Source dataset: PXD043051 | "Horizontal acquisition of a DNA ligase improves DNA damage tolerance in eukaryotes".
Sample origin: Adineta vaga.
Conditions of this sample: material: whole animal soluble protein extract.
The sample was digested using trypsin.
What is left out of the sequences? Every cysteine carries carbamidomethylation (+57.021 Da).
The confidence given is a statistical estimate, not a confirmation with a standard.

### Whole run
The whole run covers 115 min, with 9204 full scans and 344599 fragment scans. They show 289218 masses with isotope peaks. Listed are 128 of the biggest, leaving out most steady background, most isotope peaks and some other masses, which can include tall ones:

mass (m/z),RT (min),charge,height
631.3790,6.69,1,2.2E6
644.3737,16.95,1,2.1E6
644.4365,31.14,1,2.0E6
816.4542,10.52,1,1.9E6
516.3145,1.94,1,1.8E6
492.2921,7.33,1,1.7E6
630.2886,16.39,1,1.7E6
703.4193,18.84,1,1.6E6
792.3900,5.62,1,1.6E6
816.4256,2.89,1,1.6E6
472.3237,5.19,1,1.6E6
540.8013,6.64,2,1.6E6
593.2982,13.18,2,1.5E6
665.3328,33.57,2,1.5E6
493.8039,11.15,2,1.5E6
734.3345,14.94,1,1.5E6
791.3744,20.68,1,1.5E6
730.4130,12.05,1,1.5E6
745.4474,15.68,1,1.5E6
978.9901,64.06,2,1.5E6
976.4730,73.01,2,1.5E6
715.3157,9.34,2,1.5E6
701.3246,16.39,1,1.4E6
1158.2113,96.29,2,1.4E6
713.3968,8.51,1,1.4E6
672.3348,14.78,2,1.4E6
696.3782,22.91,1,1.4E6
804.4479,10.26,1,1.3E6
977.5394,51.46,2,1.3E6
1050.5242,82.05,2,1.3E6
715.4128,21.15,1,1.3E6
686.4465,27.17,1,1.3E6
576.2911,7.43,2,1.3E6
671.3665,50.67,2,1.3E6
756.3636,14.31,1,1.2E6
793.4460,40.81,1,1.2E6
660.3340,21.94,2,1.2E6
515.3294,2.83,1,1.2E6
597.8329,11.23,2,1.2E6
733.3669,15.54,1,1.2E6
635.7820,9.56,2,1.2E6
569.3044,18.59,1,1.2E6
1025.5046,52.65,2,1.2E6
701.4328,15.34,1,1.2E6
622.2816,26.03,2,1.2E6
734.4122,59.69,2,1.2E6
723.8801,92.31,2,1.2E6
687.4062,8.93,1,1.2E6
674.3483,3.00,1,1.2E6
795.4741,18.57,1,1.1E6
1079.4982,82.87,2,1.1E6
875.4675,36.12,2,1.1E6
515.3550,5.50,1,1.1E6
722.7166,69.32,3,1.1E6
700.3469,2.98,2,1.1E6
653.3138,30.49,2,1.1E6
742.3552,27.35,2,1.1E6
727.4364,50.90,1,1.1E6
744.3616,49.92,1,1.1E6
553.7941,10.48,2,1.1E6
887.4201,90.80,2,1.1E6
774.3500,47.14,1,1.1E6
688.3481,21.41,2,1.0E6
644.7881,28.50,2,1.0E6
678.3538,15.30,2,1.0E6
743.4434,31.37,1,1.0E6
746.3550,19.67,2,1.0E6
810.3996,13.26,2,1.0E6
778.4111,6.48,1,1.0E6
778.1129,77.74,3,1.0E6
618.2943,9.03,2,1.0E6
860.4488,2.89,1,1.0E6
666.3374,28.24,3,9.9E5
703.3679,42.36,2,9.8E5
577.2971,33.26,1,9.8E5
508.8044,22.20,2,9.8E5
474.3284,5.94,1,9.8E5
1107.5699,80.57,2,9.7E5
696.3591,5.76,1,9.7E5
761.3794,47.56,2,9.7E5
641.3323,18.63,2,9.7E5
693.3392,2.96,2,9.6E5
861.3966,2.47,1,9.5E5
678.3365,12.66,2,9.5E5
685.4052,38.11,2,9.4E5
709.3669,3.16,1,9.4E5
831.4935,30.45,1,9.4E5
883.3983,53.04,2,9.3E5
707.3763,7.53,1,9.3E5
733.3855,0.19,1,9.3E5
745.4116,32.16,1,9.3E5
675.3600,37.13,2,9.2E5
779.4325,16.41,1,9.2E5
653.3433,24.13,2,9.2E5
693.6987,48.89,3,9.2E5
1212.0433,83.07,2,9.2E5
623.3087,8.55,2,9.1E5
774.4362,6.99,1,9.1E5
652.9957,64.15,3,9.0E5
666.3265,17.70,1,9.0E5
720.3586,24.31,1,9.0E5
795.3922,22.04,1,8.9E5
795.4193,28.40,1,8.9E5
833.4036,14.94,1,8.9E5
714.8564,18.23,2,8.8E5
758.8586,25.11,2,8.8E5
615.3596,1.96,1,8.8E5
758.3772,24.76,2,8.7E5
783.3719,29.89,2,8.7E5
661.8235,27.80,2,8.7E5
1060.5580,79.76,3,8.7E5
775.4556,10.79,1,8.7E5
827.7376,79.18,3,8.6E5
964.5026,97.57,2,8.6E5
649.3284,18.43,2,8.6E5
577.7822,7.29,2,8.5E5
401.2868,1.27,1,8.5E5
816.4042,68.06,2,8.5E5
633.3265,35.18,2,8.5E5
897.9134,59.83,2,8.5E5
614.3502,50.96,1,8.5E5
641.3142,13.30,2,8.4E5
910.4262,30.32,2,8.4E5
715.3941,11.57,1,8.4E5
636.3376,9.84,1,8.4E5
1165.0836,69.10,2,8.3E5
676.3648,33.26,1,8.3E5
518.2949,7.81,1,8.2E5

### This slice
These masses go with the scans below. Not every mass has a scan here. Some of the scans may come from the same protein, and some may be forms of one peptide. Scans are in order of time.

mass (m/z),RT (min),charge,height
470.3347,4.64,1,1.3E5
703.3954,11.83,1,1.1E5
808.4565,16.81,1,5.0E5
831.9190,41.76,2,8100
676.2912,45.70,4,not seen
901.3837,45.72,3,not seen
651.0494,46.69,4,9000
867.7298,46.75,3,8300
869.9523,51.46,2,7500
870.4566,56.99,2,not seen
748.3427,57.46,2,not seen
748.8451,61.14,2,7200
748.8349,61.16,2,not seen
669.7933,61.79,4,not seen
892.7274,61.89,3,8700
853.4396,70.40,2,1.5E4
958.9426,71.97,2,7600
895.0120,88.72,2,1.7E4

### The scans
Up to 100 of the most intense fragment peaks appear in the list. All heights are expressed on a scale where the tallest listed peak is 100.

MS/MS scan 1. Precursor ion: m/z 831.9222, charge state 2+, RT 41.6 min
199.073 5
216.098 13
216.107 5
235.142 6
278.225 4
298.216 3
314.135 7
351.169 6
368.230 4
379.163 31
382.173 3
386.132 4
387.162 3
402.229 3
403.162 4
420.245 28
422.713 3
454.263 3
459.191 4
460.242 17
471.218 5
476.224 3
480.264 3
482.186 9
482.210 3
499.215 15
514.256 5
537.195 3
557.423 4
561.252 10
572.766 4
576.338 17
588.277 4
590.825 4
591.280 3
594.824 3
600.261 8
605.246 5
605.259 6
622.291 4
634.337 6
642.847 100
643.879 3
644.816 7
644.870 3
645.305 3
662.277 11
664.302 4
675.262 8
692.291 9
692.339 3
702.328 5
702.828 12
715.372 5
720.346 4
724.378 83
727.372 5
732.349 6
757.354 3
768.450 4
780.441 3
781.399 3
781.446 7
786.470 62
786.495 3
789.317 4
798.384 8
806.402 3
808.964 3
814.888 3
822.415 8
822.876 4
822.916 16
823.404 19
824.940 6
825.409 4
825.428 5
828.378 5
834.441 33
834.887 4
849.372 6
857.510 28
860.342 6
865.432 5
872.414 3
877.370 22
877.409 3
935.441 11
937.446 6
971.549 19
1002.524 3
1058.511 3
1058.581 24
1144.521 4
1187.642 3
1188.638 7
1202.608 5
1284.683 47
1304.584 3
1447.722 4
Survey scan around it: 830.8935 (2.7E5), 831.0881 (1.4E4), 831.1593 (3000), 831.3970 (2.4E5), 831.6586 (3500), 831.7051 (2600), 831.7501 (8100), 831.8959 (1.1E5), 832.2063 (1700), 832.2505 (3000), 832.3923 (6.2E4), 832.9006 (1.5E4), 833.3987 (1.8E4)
Labelled peaks: 420.245 [y4], 576.338 [y6 +GV], 786.470 [y8 +PL], 857.510 [y9 +A], 971.549 [y10 +N], 1058.581 [y11 +S], 1187.642 [y12 +E], 1284.683 [y13 +P], 642.847 [y13^2+], 1447.722 [y14 +Y], 724.378 [y14^2+], 781.399 [y15^2+ +N], 216.098 [b2 +TN], 379.163 [b3 +Y], 605.259 [b5 +PE], 692.291 [b6 +S], 877.370 [b8 +NA], 1144.521 [b11 +PLG], 402.229 [y4-H2O], 768.450 [y8-H2O], 634.337 [y13-NH3^2+], 715.372 [y14-H2O^2+], 199.073 [b2-NH3], 459.191 [b4-NH3], 675.262 [b6-NH3], 789.317 [b7-NH3], 860.342 [b8-NH3], 351.169 [a3], 849.372 [a8], 822.916 [parent-H2O^2+], 823.404 [parent-NH3^2+], 314.135 [internal-PES], 454.263 [internal-PLGVS], 499.215 [internal-PESNA]
Matches:
1) TNYPESNAPLGVSVSK	very strong
From: dihydropyrimidinase (BJG266_LOCUS2752, A0A813PQR9, Adineta steineri)

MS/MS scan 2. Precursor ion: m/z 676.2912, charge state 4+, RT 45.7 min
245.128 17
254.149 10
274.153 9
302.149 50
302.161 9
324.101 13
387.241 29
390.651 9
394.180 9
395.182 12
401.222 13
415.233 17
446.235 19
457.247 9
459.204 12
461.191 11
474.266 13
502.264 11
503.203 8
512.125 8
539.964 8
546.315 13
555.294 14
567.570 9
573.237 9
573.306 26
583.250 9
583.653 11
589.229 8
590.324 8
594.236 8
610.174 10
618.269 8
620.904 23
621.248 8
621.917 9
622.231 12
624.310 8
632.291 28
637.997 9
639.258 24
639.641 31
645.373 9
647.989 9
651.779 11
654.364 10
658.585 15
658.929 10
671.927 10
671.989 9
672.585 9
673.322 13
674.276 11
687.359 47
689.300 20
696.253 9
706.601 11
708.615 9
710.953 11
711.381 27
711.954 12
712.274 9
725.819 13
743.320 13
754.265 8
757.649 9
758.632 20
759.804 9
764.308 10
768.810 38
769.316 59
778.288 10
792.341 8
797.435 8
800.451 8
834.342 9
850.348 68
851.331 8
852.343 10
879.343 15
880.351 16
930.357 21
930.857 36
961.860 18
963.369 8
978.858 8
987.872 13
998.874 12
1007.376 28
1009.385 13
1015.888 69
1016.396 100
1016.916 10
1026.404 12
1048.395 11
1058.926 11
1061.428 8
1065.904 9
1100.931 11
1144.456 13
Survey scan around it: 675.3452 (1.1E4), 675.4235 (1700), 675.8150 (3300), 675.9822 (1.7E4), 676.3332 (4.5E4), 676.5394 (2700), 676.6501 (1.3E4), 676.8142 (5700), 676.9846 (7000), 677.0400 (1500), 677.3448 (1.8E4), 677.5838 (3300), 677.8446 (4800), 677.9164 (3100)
Labelled peaks: 394.180 [y3 +CSK], 618.269 [y5 +SH], 778.288 [y6 +C], 879.343 [y7 +T], 1026.404 [y8 +F], 639.258 [y10^2+ +NH], 768.810 [y12^2+ +CV], 850.348 [y13^2+ +Y], 930.357 [y14^2+ +C], 658.585 [y15^3+ +N], 1015.888 [y16^2+ +G], 1100.931 [y18^2+ +AV], 1144.456 [y19^2+ +S], 302.149 [b3 +GPF], 415.233 [b4 +I], 502.264 [b5 +S], 573.306 [b6 +A], 1009.385 [y8-NH3], 573.237 [y9-H2O^2+], 759.804 [y12-H2O^2+], 978.858 [y15-NH3^2+], 1007.376 [y16-NH3^2+], 555.294 [b6-H2O], 654.364 [b7-H2O], 711.381 [b8-H2O], 274.153 [a3], 387.241 [a4], 769.316 [y12^2+ M+1], 880.351 [y7 M+1], 930.857 [y14^2+ M+1], 1016.396 [y16^2+ M+1]
Matches:
1) GPFISAVGNCYCVNHFTCSHCSK	very strong
From: a variant or close relative of PDZ and LIM domain protein Zasp (BJG266_LOCUS23712, A0A815QCG7, Adineta steineri)

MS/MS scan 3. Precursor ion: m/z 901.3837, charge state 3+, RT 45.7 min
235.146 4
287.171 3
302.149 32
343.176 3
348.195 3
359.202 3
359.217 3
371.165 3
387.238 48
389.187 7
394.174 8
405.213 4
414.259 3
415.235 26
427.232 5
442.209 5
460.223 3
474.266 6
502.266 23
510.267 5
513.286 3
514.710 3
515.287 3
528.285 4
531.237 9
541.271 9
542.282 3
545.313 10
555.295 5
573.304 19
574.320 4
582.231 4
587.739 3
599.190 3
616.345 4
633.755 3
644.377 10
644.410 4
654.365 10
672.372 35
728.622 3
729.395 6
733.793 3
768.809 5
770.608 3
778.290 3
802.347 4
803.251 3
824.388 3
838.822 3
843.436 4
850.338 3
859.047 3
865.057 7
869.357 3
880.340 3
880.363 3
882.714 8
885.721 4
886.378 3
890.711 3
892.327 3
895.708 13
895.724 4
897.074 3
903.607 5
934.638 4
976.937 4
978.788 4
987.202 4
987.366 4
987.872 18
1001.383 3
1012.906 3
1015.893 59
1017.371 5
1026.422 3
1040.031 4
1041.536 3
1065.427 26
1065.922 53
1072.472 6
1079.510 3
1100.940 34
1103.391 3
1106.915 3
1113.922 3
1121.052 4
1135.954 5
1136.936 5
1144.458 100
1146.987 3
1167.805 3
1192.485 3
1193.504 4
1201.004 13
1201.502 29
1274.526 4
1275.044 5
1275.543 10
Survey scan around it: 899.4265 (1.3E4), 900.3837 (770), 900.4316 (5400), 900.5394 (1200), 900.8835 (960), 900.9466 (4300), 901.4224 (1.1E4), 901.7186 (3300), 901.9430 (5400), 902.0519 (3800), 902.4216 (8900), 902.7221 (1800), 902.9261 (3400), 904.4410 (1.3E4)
Same neutral mass as scan 2, at another charge and at about the same time. Shared peaks include that scan's y3, y6, y8, y12^2+, y13^2+, y16^2+, y18^2+ and y19^2+.
Labelled peaks: 394.174 [y3 +CSK], 531.237 [y4 +H], 778.290 [y6 +CS], 1026.422 [y8 +FT], 582.231 [y9^2+ +H], 768.809 [y12^2+ +CVN], 850.338 [y13^2+ +Y], 987.366 [y15^2+ +NC], 1015.893 [y16^2+ +G], 1065.427 [y17^2+ +V], 1100.940 [y18^2+ +A], 1144.458 [y19^2+ +S], 1201.004 [y20^2+ +I], 1274.526 [y21^2+ +F], 302.149 [b3 +GPF], 415.235 [b4 +I], 502.266 [b5 +S], 573.304 [b6 +A], 672.372 [b7 +V], 729.395 [b8 +G], 843.436 [b9 +N], 1135.954 [y19-NH3^2+], 1192.485 [y20-NH3^2+], 555.295 [b6-H2O], 654.365 [b7-H2O], 387.238 [a4], 644.377 [a7], 895.708 [parent-NH3^3+], 348.195 [internal-FIS], 1065.922 [y17^2+ M+1], 1201.502 [y20^2+ M+1]
Matches:
1) GPFISAVGNCYCVNHFTCSHCSK	very strong
From: a variant or close relative of PDZ and LIM domain protein Zasp (BJG266_LOCUS23712, A0A815QCG7, Adineta steineri)

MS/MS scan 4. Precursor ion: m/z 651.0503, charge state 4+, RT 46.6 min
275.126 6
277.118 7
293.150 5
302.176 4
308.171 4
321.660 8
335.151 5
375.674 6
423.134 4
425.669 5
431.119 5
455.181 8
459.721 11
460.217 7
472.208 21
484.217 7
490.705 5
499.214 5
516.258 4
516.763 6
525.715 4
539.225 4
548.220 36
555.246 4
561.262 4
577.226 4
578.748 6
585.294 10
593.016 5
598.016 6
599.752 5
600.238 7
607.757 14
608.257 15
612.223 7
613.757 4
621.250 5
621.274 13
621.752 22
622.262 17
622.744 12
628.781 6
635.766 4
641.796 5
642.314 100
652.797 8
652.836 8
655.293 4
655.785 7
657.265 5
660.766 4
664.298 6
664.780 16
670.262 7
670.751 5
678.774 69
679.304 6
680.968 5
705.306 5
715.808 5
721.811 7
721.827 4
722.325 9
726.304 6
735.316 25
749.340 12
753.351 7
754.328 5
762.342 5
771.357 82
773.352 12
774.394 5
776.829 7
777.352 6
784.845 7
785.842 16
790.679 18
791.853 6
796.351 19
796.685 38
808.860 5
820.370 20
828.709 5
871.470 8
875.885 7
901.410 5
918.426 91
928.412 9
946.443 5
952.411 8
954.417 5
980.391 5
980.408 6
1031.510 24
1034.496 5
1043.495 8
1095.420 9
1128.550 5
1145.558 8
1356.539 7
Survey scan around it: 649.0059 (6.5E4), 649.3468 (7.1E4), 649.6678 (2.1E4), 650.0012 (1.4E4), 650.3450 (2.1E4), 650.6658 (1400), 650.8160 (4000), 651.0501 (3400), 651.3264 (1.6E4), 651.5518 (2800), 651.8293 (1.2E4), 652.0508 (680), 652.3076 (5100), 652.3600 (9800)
Labelled peaks: nothing assigned
Matches: no confident match

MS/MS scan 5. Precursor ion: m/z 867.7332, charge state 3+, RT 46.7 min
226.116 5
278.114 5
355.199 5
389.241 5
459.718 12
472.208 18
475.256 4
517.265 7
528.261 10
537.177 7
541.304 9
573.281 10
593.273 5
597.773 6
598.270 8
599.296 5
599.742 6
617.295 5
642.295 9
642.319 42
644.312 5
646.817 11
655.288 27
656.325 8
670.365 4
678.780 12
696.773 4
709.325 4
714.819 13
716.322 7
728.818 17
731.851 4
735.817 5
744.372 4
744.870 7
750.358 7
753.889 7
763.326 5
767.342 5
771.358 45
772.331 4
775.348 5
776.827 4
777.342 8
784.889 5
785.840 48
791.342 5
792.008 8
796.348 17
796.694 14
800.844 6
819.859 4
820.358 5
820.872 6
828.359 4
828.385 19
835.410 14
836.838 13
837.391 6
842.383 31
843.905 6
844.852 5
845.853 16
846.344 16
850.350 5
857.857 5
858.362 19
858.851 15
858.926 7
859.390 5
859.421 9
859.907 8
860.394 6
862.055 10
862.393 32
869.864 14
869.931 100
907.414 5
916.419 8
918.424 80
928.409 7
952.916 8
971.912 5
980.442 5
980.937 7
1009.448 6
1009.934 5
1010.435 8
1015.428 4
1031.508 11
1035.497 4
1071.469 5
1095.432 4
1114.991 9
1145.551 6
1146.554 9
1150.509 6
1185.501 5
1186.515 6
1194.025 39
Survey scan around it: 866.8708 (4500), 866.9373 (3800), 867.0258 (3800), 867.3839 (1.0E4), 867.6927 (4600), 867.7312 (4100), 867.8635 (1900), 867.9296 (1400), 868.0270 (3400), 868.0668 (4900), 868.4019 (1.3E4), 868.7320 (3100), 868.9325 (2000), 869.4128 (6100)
Labelled peaks: nothing assigned
Matches: no confident match

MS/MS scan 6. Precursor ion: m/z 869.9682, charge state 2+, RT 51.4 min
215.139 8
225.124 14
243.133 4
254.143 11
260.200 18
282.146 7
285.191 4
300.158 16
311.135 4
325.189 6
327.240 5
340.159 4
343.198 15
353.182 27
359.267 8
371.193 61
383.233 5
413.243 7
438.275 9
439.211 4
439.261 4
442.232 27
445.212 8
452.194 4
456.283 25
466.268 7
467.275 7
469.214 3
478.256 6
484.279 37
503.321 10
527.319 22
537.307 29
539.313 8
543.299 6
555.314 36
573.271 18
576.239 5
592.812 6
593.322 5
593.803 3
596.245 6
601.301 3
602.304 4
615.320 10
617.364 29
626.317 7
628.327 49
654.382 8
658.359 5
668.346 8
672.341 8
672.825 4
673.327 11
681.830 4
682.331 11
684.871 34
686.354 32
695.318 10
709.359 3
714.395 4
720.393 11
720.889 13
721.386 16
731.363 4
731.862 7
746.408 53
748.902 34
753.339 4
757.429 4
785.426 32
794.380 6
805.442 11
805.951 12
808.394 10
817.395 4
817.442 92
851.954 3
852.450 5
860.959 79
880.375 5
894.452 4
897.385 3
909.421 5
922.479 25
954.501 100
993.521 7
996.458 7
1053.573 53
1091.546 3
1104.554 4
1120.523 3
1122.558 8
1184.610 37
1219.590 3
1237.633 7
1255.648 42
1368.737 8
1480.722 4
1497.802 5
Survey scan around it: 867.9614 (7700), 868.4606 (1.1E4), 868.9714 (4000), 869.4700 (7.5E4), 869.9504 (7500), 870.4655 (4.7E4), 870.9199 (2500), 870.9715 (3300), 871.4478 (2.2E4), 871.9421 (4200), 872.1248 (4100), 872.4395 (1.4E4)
Labelled peaks: 260.200 [y2 +IK], 359.267 [y3 +V], 503.321 [y5 +GS], 617.364 [y6 +N], 746.408 [y7 +E], 817.442 [y8 +A], 954.501 [y9 +H], 1053.573 [y10 +V], 1184.610 [y11 +M], 592.812 [y11^2+], 1255.648 [y12 +A], 628.327 [y12^2+], 1368.737 [y13 +I], 684.871 [y13^2+], 720.393 [y14^2+ +A], 748.902 [y15^2+ +G], 805.442 [y16^2+ +L], 243.133 [b2 +EL], 300.158 [b3 +G], 371.193 [b4 +A], 484.279 [b5 +I], 555.314 [b6 +A], 686.354 [b7 +M], 785.426 [b8 +V], 922.479 [b9 +H], 993.521 [b10 +A], 1122.558 [b11 +E], 1237.633 [y12-H2O], 225.124 [b2-H2O], 282.146 [b3-H2O], 353.182 [b4-H2O], 466.268 [b5-H2O], 537.307 [b6-H2O], 668.346 [b7-H2O], 1104.554 [b11-H2O], 1219.590 [b12-NH3], 681.830 [b14-H2O^2+], 682.331 [b14-NH3^2+], 731.363 [b15-H2O^2+], 731.862 [b15-NH3^2+], 215.139 [a2], 343.198 [a4], 456.283 [a5], 527.319 [a6], 658.359 [a7], 757.429 [a8], 860.959 [parent-H2O^2+], 439.211 [internal-AMVH], 452.194 [internal-HAEN], 720.889 [y14^2+ M+1], 721.386 [y14^2+ M+2], 805.951 [y16^2+ M+1]
Matches:
1) ELGAIAMVHAENGSVIK	very strong
From: dihydropyrimidinase (BJG266_LOCUS2752, A0A813PQR9, Adineta steineri)

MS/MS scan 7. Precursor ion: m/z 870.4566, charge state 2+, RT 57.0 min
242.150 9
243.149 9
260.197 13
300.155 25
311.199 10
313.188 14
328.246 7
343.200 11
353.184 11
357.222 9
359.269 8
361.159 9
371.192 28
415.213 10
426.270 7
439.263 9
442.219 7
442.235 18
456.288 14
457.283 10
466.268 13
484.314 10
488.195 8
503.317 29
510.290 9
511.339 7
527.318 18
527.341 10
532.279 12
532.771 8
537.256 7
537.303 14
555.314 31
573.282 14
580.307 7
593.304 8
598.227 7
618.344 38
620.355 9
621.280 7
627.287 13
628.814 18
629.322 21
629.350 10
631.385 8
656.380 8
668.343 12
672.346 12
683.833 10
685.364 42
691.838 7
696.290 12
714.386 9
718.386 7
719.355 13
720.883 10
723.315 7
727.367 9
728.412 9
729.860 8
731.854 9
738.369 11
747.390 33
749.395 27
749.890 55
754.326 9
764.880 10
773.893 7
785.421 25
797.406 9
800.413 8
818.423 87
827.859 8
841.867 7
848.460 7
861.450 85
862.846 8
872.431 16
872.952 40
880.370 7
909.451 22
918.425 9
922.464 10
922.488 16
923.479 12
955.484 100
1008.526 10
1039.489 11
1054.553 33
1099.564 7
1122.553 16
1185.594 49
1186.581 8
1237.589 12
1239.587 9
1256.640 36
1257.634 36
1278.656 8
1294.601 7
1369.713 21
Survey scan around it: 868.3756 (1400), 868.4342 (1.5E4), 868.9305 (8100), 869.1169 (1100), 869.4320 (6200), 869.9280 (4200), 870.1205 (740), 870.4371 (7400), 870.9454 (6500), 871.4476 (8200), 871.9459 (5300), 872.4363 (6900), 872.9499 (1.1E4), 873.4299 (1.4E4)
Relative to scan 6, the neutral mass is about 0.98 Da heavier. Shared peaks include that scan's b4, b6, b8, b9, b11, y2, y3 and y5. Moved by the same mass: that scan's y6 to 618.344, y7 to 747.390, y8 to 818.423, y9 to 955.484, y10 to 1054.553.
Labelled peaks: 260.197 [y2 +IK], 359.269 [y3 +V], 503.317 [y5 +GS], 618.344 [y6 +N[Deamidated]], 747.390 [y7 +E], 818.423 [y8 +A], 955.484 [y9 +H], 1054.553 [y10 +V], 1185.594 [y11 +M], 593.304 [y11^2+], 1256.640 [y12 +A], 628.814 [y12^2+], 1369.713 [y13 +I], 685.364 [y13^2+], 720.883 [y14^2+ +A], 749.395 [y15^2+ +G], 300.155 [b3 +ELG], 371.192 [b4 +A], 555.314 [b6 +IA], 785.421 [b8 +MV], 922.488 [b9 +H], 1122.553 [b11 +AE], 1237.589 [b12 +N[Deamidated]], 1294.601 [b13 +G], 797.406 [b16^2+ +SVI], 800.413 [y8-H2O], 1239.587 [y12-NH3], 353.184 [b4-H2O], 466.268 [b5-H2O], 537.303 [b6-H2O], 668.343 [b7-H2O], 731.854 [b15-H2O^2+], 343.200 [a4], 527.318 [a6], 861.450 [parent-H2O^2+], 242.150 [internal-LGA], 313.188 [internal-GAIA], 1257.634 [y12 M+1]
Matches:
1) ELGAIAMVHAEN[Deamidated]GSVIK	very strong
From: dihydropyrimidinase (BJG266_LOCUS2752, A0A813PQR9, Adineta steineri)

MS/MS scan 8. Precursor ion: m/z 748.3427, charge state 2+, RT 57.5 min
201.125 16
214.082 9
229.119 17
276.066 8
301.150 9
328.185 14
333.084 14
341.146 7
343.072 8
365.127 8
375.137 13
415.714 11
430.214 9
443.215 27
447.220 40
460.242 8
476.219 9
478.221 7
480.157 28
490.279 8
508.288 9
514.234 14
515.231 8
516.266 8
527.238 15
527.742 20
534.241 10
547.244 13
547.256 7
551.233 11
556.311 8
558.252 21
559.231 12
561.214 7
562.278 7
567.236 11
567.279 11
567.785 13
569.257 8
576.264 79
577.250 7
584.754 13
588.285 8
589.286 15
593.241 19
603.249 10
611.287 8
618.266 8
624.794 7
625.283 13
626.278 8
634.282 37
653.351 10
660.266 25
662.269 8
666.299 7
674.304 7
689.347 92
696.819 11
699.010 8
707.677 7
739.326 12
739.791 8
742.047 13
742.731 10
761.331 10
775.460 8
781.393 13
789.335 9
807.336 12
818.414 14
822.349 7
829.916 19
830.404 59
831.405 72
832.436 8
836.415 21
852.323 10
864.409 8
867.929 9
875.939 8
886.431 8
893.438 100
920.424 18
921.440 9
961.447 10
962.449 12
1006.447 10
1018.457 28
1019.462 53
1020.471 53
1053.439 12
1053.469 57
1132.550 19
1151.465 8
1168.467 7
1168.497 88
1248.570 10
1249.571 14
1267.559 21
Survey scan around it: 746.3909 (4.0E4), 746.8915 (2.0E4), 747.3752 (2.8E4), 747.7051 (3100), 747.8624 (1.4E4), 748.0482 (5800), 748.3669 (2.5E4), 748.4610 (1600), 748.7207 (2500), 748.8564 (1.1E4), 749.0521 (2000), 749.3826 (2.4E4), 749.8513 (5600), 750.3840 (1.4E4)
Labelled peaks: 447.220 [y4], 576.264 [y5 +E], 689.347 [y6 +I], 836.415 [y7 +F], 893.438 [y8 +G], 1053.469 [y9 +C], 527.238 [y9^2+], 1168.497 [y10 +D], 584.754 [y10^2+], 1267.559 [y11 +V], 634.282 [y11^2+], 229.119 [b2 +DL], 328.185 [b3 +V], 443.215 [b4 +D], 603.249 [b5 +C], 660.266 [b6 +G], 807.336 [b7 +F], 920.424 [b8 +I], 301.150 [y3-NH3], 558.252 [y5-H2O], 559.231 [y5-NH3], 818.414 [y7-H2O], 1151.465 [y10-NH3], 625.283 [y11-H2O^2+], 201.125 [a2], 276.066 [internal-DC], 333.084 [internal-DCG], 365.127 [internal-CGF], 375.137 [internal-VDC], 480.157 [internal-DCGF]
Matches:
1) DLVDCGFIEENGK	very strong
From: PDZ and LIM domain protein Zasp (BJG266_LOCUS23712, A0A815QCG7, Adineta steineri)

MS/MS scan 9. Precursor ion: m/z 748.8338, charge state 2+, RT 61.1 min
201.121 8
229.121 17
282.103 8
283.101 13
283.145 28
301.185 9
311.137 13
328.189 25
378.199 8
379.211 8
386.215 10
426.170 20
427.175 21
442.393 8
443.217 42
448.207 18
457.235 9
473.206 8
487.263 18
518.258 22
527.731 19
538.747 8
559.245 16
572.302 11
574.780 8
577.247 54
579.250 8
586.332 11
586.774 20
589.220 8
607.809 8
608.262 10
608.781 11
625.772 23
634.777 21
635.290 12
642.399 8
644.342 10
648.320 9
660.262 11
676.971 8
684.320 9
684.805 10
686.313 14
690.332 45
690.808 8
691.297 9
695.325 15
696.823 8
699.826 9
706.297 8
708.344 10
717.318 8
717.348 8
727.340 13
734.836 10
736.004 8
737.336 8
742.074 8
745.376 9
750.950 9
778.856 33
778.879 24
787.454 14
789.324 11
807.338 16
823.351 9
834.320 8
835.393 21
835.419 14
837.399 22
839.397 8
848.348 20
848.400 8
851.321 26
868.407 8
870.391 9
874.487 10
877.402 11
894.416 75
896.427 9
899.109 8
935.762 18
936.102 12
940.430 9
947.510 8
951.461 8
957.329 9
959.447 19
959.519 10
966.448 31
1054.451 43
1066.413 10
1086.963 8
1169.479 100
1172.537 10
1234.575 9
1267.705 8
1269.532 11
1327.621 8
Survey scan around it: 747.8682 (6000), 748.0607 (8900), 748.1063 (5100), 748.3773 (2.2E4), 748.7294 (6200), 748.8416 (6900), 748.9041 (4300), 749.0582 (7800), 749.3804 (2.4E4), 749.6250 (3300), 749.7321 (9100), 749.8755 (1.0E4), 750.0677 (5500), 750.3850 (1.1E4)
Compared with scan 8, the neutral mass is about 0.98 Da heavier. Recurring here: scan 8's b2, b3, b4, b6 and b7. Shifted by that mass: that scan's y4 to 448.207, y5 to 577.247, y6 to 690.332, y7 to 837.399, y8 to 894.416.
Labelled peaks: 448.207 [y4], 577.247 [y5 +E], 690.332 [y6 +I], 837.399 [y7 +F], 894.416 [y8 +G], 1054.451 [y9 +C], 527.731 [y9^2+], 1169.479 [y10 +D], 634.777 [y11^2+ +V], 229.121 [b2 +DL], 328.189 [b3 +V], 443.217 [b4 +D], 660.262 [b6 +CG], 807.338 [b7 +F], 559.245 [y5-H2O], 877.402 [y8-NH3], 625.772 [y11-H2O^2+], 789.324 [b7-H2O], 201.121 [a2]
Matches:
1) DLVDCGFIEEN[Deamidated]GK	strong
From: PDZ and LIM domain protein Zasp (BJG266_LOCUS23712, A0A815QCG7, Adineta steineri)

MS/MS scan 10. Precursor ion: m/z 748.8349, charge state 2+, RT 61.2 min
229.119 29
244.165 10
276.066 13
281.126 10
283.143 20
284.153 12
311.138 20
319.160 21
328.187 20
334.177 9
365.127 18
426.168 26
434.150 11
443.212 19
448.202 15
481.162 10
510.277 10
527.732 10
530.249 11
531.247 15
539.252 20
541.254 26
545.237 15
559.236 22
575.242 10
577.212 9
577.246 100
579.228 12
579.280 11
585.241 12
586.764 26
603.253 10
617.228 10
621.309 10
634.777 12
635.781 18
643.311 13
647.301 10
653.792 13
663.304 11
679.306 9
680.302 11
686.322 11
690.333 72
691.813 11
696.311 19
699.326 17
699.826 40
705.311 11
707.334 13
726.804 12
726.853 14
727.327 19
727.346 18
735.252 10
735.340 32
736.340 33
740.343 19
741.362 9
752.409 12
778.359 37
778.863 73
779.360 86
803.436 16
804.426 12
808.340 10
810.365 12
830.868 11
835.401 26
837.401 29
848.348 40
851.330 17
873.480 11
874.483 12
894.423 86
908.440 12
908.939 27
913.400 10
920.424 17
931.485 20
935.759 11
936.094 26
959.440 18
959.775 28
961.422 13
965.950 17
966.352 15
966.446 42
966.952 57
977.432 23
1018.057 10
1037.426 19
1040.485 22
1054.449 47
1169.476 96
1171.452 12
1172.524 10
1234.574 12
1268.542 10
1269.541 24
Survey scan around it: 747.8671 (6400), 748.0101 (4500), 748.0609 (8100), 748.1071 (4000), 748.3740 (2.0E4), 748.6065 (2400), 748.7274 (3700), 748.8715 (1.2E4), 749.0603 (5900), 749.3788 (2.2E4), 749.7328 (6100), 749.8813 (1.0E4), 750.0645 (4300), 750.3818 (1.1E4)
The same precursor as scan 9 and at about the same time. Recurring here: that scan's y5, y6, y7, y8, y9, y9^2+, y10 and y11^2+.
Labelled peaks: 319.160 [y3 +N[Deamidated]GK], 448.202 [y4 +E], 577.246 [y5 +E], 690.333 [y6 +I], 837.401 [y7 +F], 894.423 [y8 +G], 1054.449 [y9 +C], 527.732 [y9^2+], 1169.476 [y10 +D], 585.241 [y10^2+], 1268.542 [y11 +V], 634.777 [y11^2+], 229.119 [b2 +DL], 328.187 [b3 +V], 443.212 [b4 +D], 603.253 [b5 +C], 920.424 [b8 +GFI], 559.236 [y5-H2O], 1037.426 [y9-NH3], 365.127 [internal-CGF]
Matches:
1) DLVDCGFIEEN[Deamidated]GK	strong
From: PDZ and LIM domain protein Zasp (BJG266_LOCUS23712, A0A815QCG7, Adineta steineri)

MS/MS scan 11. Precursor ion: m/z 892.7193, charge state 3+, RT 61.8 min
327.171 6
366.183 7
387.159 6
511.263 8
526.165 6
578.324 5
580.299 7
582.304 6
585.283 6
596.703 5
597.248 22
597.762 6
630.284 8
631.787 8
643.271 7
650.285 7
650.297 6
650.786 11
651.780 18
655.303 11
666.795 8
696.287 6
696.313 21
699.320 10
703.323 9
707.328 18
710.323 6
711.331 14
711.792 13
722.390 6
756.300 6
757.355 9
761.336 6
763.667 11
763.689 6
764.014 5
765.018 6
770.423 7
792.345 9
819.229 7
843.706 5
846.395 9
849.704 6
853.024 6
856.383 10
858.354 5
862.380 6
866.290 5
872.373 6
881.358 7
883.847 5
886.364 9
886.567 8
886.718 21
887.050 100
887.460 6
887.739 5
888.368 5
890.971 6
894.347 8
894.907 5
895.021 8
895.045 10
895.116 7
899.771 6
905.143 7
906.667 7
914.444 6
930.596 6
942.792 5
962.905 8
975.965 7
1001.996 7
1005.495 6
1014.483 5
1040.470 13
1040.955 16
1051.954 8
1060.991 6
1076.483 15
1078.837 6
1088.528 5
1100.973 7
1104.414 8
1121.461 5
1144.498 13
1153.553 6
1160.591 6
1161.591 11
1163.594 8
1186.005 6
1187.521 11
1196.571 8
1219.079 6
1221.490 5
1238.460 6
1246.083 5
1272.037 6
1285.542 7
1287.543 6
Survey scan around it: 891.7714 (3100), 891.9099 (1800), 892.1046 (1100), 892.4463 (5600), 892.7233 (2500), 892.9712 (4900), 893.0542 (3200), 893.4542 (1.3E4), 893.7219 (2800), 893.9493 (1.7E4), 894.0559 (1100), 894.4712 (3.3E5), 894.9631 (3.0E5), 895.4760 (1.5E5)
Labelled peaks: 1285.542 [y10], 643.271 [y10^2+], 711.792 [y11^2+ +H], 1040.470 [y16^2+], 1144.498 [y18^2+ +HA], 849.704 [y20^3+ +CV], 597.248 [b5], 710.323 [b6 +L], 696.313 [b11^2+], 962.905 [b15^2+], 886.718 [parent-H2O^3+], 887.050 [parent-NH3^3+]
Matches:
1) ECVHALEQTWHPECFLCTACK	strong
From: PDZ and LIM domain protein Zasp (BJG266_LOCUS23712, A0A815QCG7, Adineta steineri)

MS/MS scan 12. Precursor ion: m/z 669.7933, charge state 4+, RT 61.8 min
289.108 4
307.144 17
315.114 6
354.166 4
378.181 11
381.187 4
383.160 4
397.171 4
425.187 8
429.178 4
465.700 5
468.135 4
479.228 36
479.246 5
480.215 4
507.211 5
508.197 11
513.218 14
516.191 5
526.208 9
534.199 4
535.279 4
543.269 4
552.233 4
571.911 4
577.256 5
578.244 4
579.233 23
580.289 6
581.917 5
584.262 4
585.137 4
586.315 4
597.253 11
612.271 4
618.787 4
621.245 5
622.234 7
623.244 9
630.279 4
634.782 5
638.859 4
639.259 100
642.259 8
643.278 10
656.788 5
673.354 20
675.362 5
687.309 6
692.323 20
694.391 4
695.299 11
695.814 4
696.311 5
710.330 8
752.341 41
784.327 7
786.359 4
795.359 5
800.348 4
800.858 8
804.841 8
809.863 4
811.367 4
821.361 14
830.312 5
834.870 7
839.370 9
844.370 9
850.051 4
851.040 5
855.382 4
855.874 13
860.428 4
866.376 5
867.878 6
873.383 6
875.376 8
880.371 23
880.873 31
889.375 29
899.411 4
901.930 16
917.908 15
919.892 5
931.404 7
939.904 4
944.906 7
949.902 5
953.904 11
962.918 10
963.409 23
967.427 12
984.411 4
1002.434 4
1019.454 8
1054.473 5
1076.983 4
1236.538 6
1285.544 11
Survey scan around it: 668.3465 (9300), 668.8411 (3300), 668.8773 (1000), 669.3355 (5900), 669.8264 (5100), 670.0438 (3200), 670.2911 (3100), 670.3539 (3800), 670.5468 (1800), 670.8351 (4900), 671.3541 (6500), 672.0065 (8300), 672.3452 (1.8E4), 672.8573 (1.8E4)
Same neutral mass as scan 11, in a different charge state and at about the same time. Recurring here: scan 11's b6, b11^2+, b15^2+, y10 and y10^2+.
Labelled peaks: 307.144 [y2 +CK], 378.181 [y3 +A], 479.228 [y4 +T], 639.259 [y5 +C], 752.341 [y6 +L], 899.411 [y7 +F], 1285.544 [y10 +PEC], 643.278 [y10^2+], 804.841 [y12^2+ +WH], 526.208 [b4], 710.330 [b6 +AL], 839.370 [b7 +E], 967.427 [b8 +Q], 696.311 [b11^2+ +TWH], 889.375 [b14^2+ +PEC], 962.918 [b15^2+ +F], 1019.454 [b16^2+ +L], 621.245 [y5-H2O], 622.234 [y5-NH3], 508.197 [b4-H2O], 579.233 [b5-H2O], 692.323 [b6-H2O], 821.361 [b7-H2O], 1236.538 [b10-H2O], 687.309 [b11-H2O^2+], 800.348 [b13-H2O^2+], 880.371 [b14-H2O^2+], 953.904 [b15-H2O^2+], 534.199 [internal-PECF], 880.873 [b14-H2O^2+ M+1]
Matches:
1) ECVHALEQTWHPECFLCTACK	very strong
From: PDZ and LIM domain protein Zasp (BJG266_LOCUS23712, A0A815QCG7, Adineta steineri)

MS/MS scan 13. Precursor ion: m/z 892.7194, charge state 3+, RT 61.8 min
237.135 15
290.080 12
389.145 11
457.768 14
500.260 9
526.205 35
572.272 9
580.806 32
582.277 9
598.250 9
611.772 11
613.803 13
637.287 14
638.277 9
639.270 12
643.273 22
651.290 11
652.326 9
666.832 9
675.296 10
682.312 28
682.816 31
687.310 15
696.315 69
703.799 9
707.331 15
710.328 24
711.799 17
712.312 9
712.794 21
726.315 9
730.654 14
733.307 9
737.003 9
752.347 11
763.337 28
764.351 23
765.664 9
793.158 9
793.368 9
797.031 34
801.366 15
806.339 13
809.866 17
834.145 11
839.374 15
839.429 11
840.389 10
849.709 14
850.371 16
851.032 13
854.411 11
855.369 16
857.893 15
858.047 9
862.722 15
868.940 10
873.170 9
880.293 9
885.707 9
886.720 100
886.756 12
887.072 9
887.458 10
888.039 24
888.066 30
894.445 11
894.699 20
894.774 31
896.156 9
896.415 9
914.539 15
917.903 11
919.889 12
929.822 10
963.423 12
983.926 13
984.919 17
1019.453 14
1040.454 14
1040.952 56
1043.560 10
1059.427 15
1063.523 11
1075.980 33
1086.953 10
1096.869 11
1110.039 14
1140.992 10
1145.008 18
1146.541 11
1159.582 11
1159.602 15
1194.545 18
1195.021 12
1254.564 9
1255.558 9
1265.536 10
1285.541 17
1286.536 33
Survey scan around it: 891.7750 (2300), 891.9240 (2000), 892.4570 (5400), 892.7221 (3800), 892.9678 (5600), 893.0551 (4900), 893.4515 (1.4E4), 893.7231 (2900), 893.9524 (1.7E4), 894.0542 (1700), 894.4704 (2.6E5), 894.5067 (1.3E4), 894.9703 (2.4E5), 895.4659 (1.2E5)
Same precursor as scan 11 and at about the same time. Shared peaks include that scan's b6, b11^2+, y10, y10^2+, y11^2+, y16^2+ and y20^3+.
Labelled peaks: 639.270 [y5], 752.347 [y6 +L], 1059.427 [y8 +CF], 1285.541 [y10 +PE], 643.273 [y10^2+], 711.799 [y11^2+ +H], 855.369 [y13^2+ +TW], 983.926 [y15^2+ +EQ], 1040.454 [y16^2+ +L], 1075.980 [y17^2+ +A], 763.337 [y18^3+ +H], 849.709 [y20^3+ +CV], 290.080 [b2 +EC], 389.145 [b3 +V], 526.205 [b4 +H], 710.328 [b6 +AL], 839.374 [b7 +E], 1254.564 [b10 +QTW], 696.315 [b11^2+ +H], 1019.453 [b16^2+], 1265.536 [b20^2+], 687.310 [b11-H2O^2+], 1140.992 [b18-H2O^2+], 886.720 [parent-H2O^3+], 1255.558 [b10 M+1]
Matches:
1) ECVHALEQTWHPECFLCTACK	very strong
From: PDZ and LIM domain protein Zasp (BJG266_LOCUS23712, A0A815QCG7, Adineta steineri)

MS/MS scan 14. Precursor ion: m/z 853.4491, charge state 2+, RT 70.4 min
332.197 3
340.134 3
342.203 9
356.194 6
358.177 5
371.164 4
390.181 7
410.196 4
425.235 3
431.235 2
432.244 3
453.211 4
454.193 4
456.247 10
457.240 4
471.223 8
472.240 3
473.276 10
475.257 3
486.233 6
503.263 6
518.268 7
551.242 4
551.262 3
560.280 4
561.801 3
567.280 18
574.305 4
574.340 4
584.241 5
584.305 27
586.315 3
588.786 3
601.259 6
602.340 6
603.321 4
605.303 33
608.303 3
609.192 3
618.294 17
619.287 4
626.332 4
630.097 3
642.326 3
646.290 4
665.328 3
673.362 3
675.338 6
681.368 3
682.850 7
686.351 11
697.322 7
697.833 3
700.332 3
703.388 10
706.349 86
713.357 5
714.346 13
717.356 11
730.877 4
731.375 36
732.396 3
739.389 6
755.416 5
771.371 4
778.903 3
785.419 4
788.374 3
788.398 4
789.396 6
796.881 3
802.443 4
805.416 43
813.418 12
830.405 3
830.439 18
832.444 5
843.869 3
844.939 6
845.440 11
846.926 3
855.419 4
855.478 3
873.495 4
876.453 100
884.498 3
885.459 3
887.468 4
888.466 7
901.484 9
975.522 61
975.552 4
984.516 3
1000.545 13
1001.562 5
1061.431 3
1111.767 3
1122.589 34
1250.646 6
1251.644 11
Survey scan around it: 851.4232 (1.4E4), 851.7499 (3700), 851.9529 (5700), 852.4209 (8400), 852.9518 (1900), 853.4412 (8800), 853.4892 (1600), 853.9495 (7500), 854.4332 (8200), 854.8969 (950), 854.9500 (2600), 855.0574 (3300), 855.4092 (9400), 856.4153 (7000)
Labelled peaks: 431.235 [y4], 518.268 [y5 +S], 605.303 [y6 +S], 706.349 [y7 +T], 805.416 [y8 +V], 876.453 [y9 +A], 975.522 [y10 +V], 1122.589 [y11 +F], 561.801 [y11^2+], 1250.646 [y12 +Q], 682.850 [y13^2+ +N], 739.389 [y14^2+ +I], 342.203 [b3 +LDI], 456.247 [b4 +N], 584.305 [b5 +Q], 731.375 [b6 +F], 830.439 [b7 +V], 901.484 [b8 +A], 1000.545 [b9 +V], 788.398 [y8-NH3], 730.877 [y14-NH3^2+], 567.280 [b5-NH3], 713.357 [b6-H2O], 714.346 [b6-NH3], 813.418 [b7-NH3], 802.443 [a7], 844.939 [parent-NH3^2+], 356.194 [internal-INQ], 471.223 [internal-DINQ], 503.263 [internal-INQF], 845.440 [parent-NH3^2+ M+1]
Matches:
1) LDINQFVAVTSSNAAR	very strong
From: dihydropyrimidinase (BJG266_LOCUS2752, A0A813PQR9, Adineta steineri)

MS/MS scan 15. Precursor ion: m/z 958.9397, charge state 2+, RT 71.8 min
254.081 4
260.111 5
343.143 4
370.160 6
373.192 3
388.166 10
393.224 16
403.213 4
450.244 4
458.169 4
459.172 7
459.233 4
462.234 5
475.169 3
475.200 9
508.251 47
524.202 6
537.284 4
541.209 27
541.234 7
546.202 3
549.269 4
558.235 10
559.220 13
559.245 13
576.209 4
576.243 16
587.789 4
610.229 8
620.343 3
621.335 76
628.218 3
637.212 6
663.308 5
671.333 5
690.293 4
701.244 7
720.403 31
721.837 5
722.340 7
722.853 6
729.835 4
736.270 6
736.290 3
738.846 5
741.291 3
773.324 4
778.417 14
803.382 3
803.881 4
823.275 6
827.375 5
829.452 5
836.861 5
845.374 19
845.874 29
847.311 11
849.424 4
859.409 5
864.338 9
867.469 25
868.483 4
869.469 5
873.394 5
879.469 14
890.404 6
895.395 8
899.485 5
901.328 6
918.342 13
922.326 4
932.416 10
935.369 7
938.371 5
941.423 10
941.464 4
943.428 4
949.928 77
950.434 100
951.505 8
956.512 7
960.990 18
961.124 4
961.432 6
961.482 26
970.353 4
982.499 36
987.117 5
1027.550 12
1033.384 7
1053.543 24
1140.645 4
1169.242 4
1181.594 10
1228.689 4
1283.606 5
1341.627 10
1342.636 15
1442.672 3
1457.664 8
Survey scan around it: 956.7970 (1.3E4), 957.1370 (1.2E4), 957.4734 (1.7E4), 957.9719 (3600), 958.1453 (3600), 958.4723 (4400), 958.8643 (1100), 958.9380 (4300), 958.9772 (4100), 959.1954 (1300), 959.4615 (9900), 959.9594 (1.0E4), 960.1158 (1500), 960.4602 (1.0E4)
Labelled peaks: 393.224 [y3 +FAR], 1181.594 [y10], 1341.627 [y11 +C], 1442.672 [y12 +T], 721.837 [y12^2+], 845.374 [y14^2+ +CS], 388.166 [b3 +QVC], 475.200 [b4 +S], 576.243 [b5 +T], 736.270 [b6 +C], 836.861 [y14-NH3^2+], 370.160 [b3-H2O], 458.169 [b4-NH3], 558.235 [b5-H2O], 559.220 [b5-NH3], 949.928 [parent-H2O^2+], 950.434 [parent-NH3^2+], 722.340 [y12^2+ M+1], 845.874 [y14^2+ M+1], 1342.636 [y11 M+1]
Matches:
1) QVCSTCNADFVLEFAR	strong
From: Peptidase metallopeptidase domain-containing protein (XAT740_LOCUS12012, A0A814F9K2, Adineta ricciae)

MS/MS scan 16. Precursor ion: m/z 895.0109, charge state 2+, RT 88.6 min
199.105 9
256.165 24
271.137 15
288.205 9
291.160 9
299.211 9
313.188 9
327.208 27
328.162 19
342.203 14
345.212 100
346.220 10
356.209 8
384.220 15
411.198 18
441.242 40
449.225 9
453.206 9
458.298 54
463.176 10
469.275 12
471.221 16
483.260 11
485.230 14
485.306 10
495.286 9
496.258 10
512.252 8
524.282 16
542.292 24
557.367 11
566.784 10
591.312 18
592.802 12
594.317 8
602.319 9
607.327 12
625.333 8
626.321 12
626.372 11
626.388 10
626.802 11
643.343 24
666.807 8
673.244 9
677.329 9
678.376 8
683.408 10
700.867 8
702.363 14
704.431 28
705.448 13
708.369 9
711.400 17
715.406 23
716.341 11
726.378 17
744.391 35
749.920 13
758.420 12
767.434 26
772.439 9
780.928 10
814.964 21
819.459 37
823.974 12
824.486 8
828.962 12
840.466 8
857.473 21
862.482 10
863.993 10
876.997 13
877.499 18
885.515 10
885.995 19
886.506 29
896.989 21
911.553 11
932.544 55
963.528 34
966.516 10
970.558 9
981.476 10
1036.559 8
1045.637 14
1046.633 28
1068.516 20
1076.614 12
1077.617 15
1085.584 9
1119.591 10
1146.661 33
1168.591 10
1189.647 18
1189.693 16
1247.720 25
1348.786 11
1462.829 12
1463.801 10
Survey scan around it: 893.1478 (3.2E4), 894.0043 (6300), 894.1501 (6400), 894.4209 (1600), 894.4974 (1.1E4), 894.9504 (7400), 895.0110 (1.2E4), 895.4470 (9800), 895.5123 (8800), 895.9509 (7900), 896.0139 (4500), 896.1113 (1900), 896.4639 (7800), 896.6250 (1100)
Labelled peaks: 345.212 [y3 +PTK], 458.298 [y4 +I], 557.367 [y5 +V], 704.431 [y6 +F], 819.459 [y7 +D], 932.544 [y8 +L], 1045.637 [y9 +I], 1146.661 [y10 +T], 1247.720 [y11 +T], 1348.786 [y12 +T], 1462.829 [y14 +GG], 767.434 [y15^2+ +A], 823.974 [y16^2+ +I], 256.165 [b3 +AAI], 327.208 [b4 +A], 384.220 [b5 +G], 441.242 [b6 +G], 542.292 [b7 +T], 643.343 [b8 +T], 744.391 [b9 +T], 857.473 [b10 +I], 970.558 [b11 +L], 1085.584 [b12 +D], 758.420 [y15-H2O^2+], 814.964 [y16-H2O^2+], 524.282 [b7-H2O], 625.333 [b8-H2O], 726.378 [b9-H2O], 885.995 [parent-H2O^2+], 886.506 [parent-NH3^2+], 313.188 [internal-AIAG], 342.203 [internal-ILD]
Matches:
1) AAIAGGTTTILDFVIPTK	very strong
From: dihydropyrimidinase (BJG266_LOCUS2752, A0A813PQR9, Adineta steineri)
Probably mixed in: ILGAGGEILTFDQLALR, 2+, precursor 894.01. Ions: 288.205 [y2], 469.275 [b6], 711.400 [b8], 715.406 [y6], 824.486 [b9], 862.482 [y7], 963.528 [y8], 1076.614 [y9], 1189.693 [y10]

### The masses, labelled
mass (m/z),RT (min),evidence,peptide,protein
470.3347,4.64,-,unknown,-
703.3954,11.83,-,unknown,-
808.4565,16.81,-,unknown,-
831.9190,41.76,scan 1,TNYPESNAPLGVSVSK,dihydropyrimidinase (A0A813PQR9)
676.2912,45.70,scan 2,GPFISAVGNCYCVNHFTCSHCSK,a variant or close relative of PDZ and LIM domain protein Zasp (A0A815QCG7)
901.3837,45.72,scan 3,GPFISAVGNCYCVNHFTCSHCSK,a variant or close relative of PDZ and LIM domain protein Zasp (A0A815QCG7)
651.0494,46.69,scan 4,unknown,-
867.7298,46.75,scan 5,unknown,-
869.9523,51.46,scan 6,ELGAIAMVHAENGSVIK,dihydropyrimidinase (A0A813PQR9)
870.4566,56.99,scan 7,ELGAIAMVHAEN[Deamidated]GSVIK,dihydropyrimidinase (A0A813PQR9)
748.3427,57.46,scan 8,DLVDCGFIEENGK,PDZ and LIM domain protein Zasp (A0A815QCG7)
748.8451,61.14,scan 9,DLVDCGFIEEN[Deamidated]GK,PDZ and LIM domain protein Zasp (A0A815QCG7)
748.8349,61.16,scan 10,DLVDCGFIEEN[Deamidated]GK,PDZ and LIM domain protein Zasp (A0A815QCG7)
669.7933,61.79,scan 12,ECVHALEQTWHPECFLCTACK,PDZ and LIM domain protein Zasp (A0A815QCG7)
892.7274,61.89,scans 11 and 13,ECVHALEQTWHPECFLCTACK,PDZ and LIM domain protein Zasp (A0A815QCG7)
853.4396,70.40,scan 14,LDINQFVAVTSSNAAR,dihydropyrimidinase (A0A813PQR9)
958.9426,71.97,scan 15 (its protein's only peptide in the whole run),QVCSTCNADFVLEFAR,Peptidase metallopeptidase domain-containing protein (A0A814F9K2) (rests on one peptide)
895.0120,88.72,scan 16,AAIAGGTTTILDFVIPTK,dihydropyrimidinase (A0A813PQR9)

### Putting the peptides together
- Scans 1, 6, 7, 14 and 16: 4 peptides of dihydropyrimidinase (BJG266_LOCUS2752, A0A813PQR9, Adineta steineri). These scans cover residues 45-60, 151-168, 246-262 and 431-446 of its 643 residues.
- Scans 2, 3, 8, 9, 10, 11, 12 and 13: 3 peptides of PDZ and LIM domain protein Zasp (BJG266_LOCUS23712, A0A815QCG7, Adineta steineri) or of its close relatives.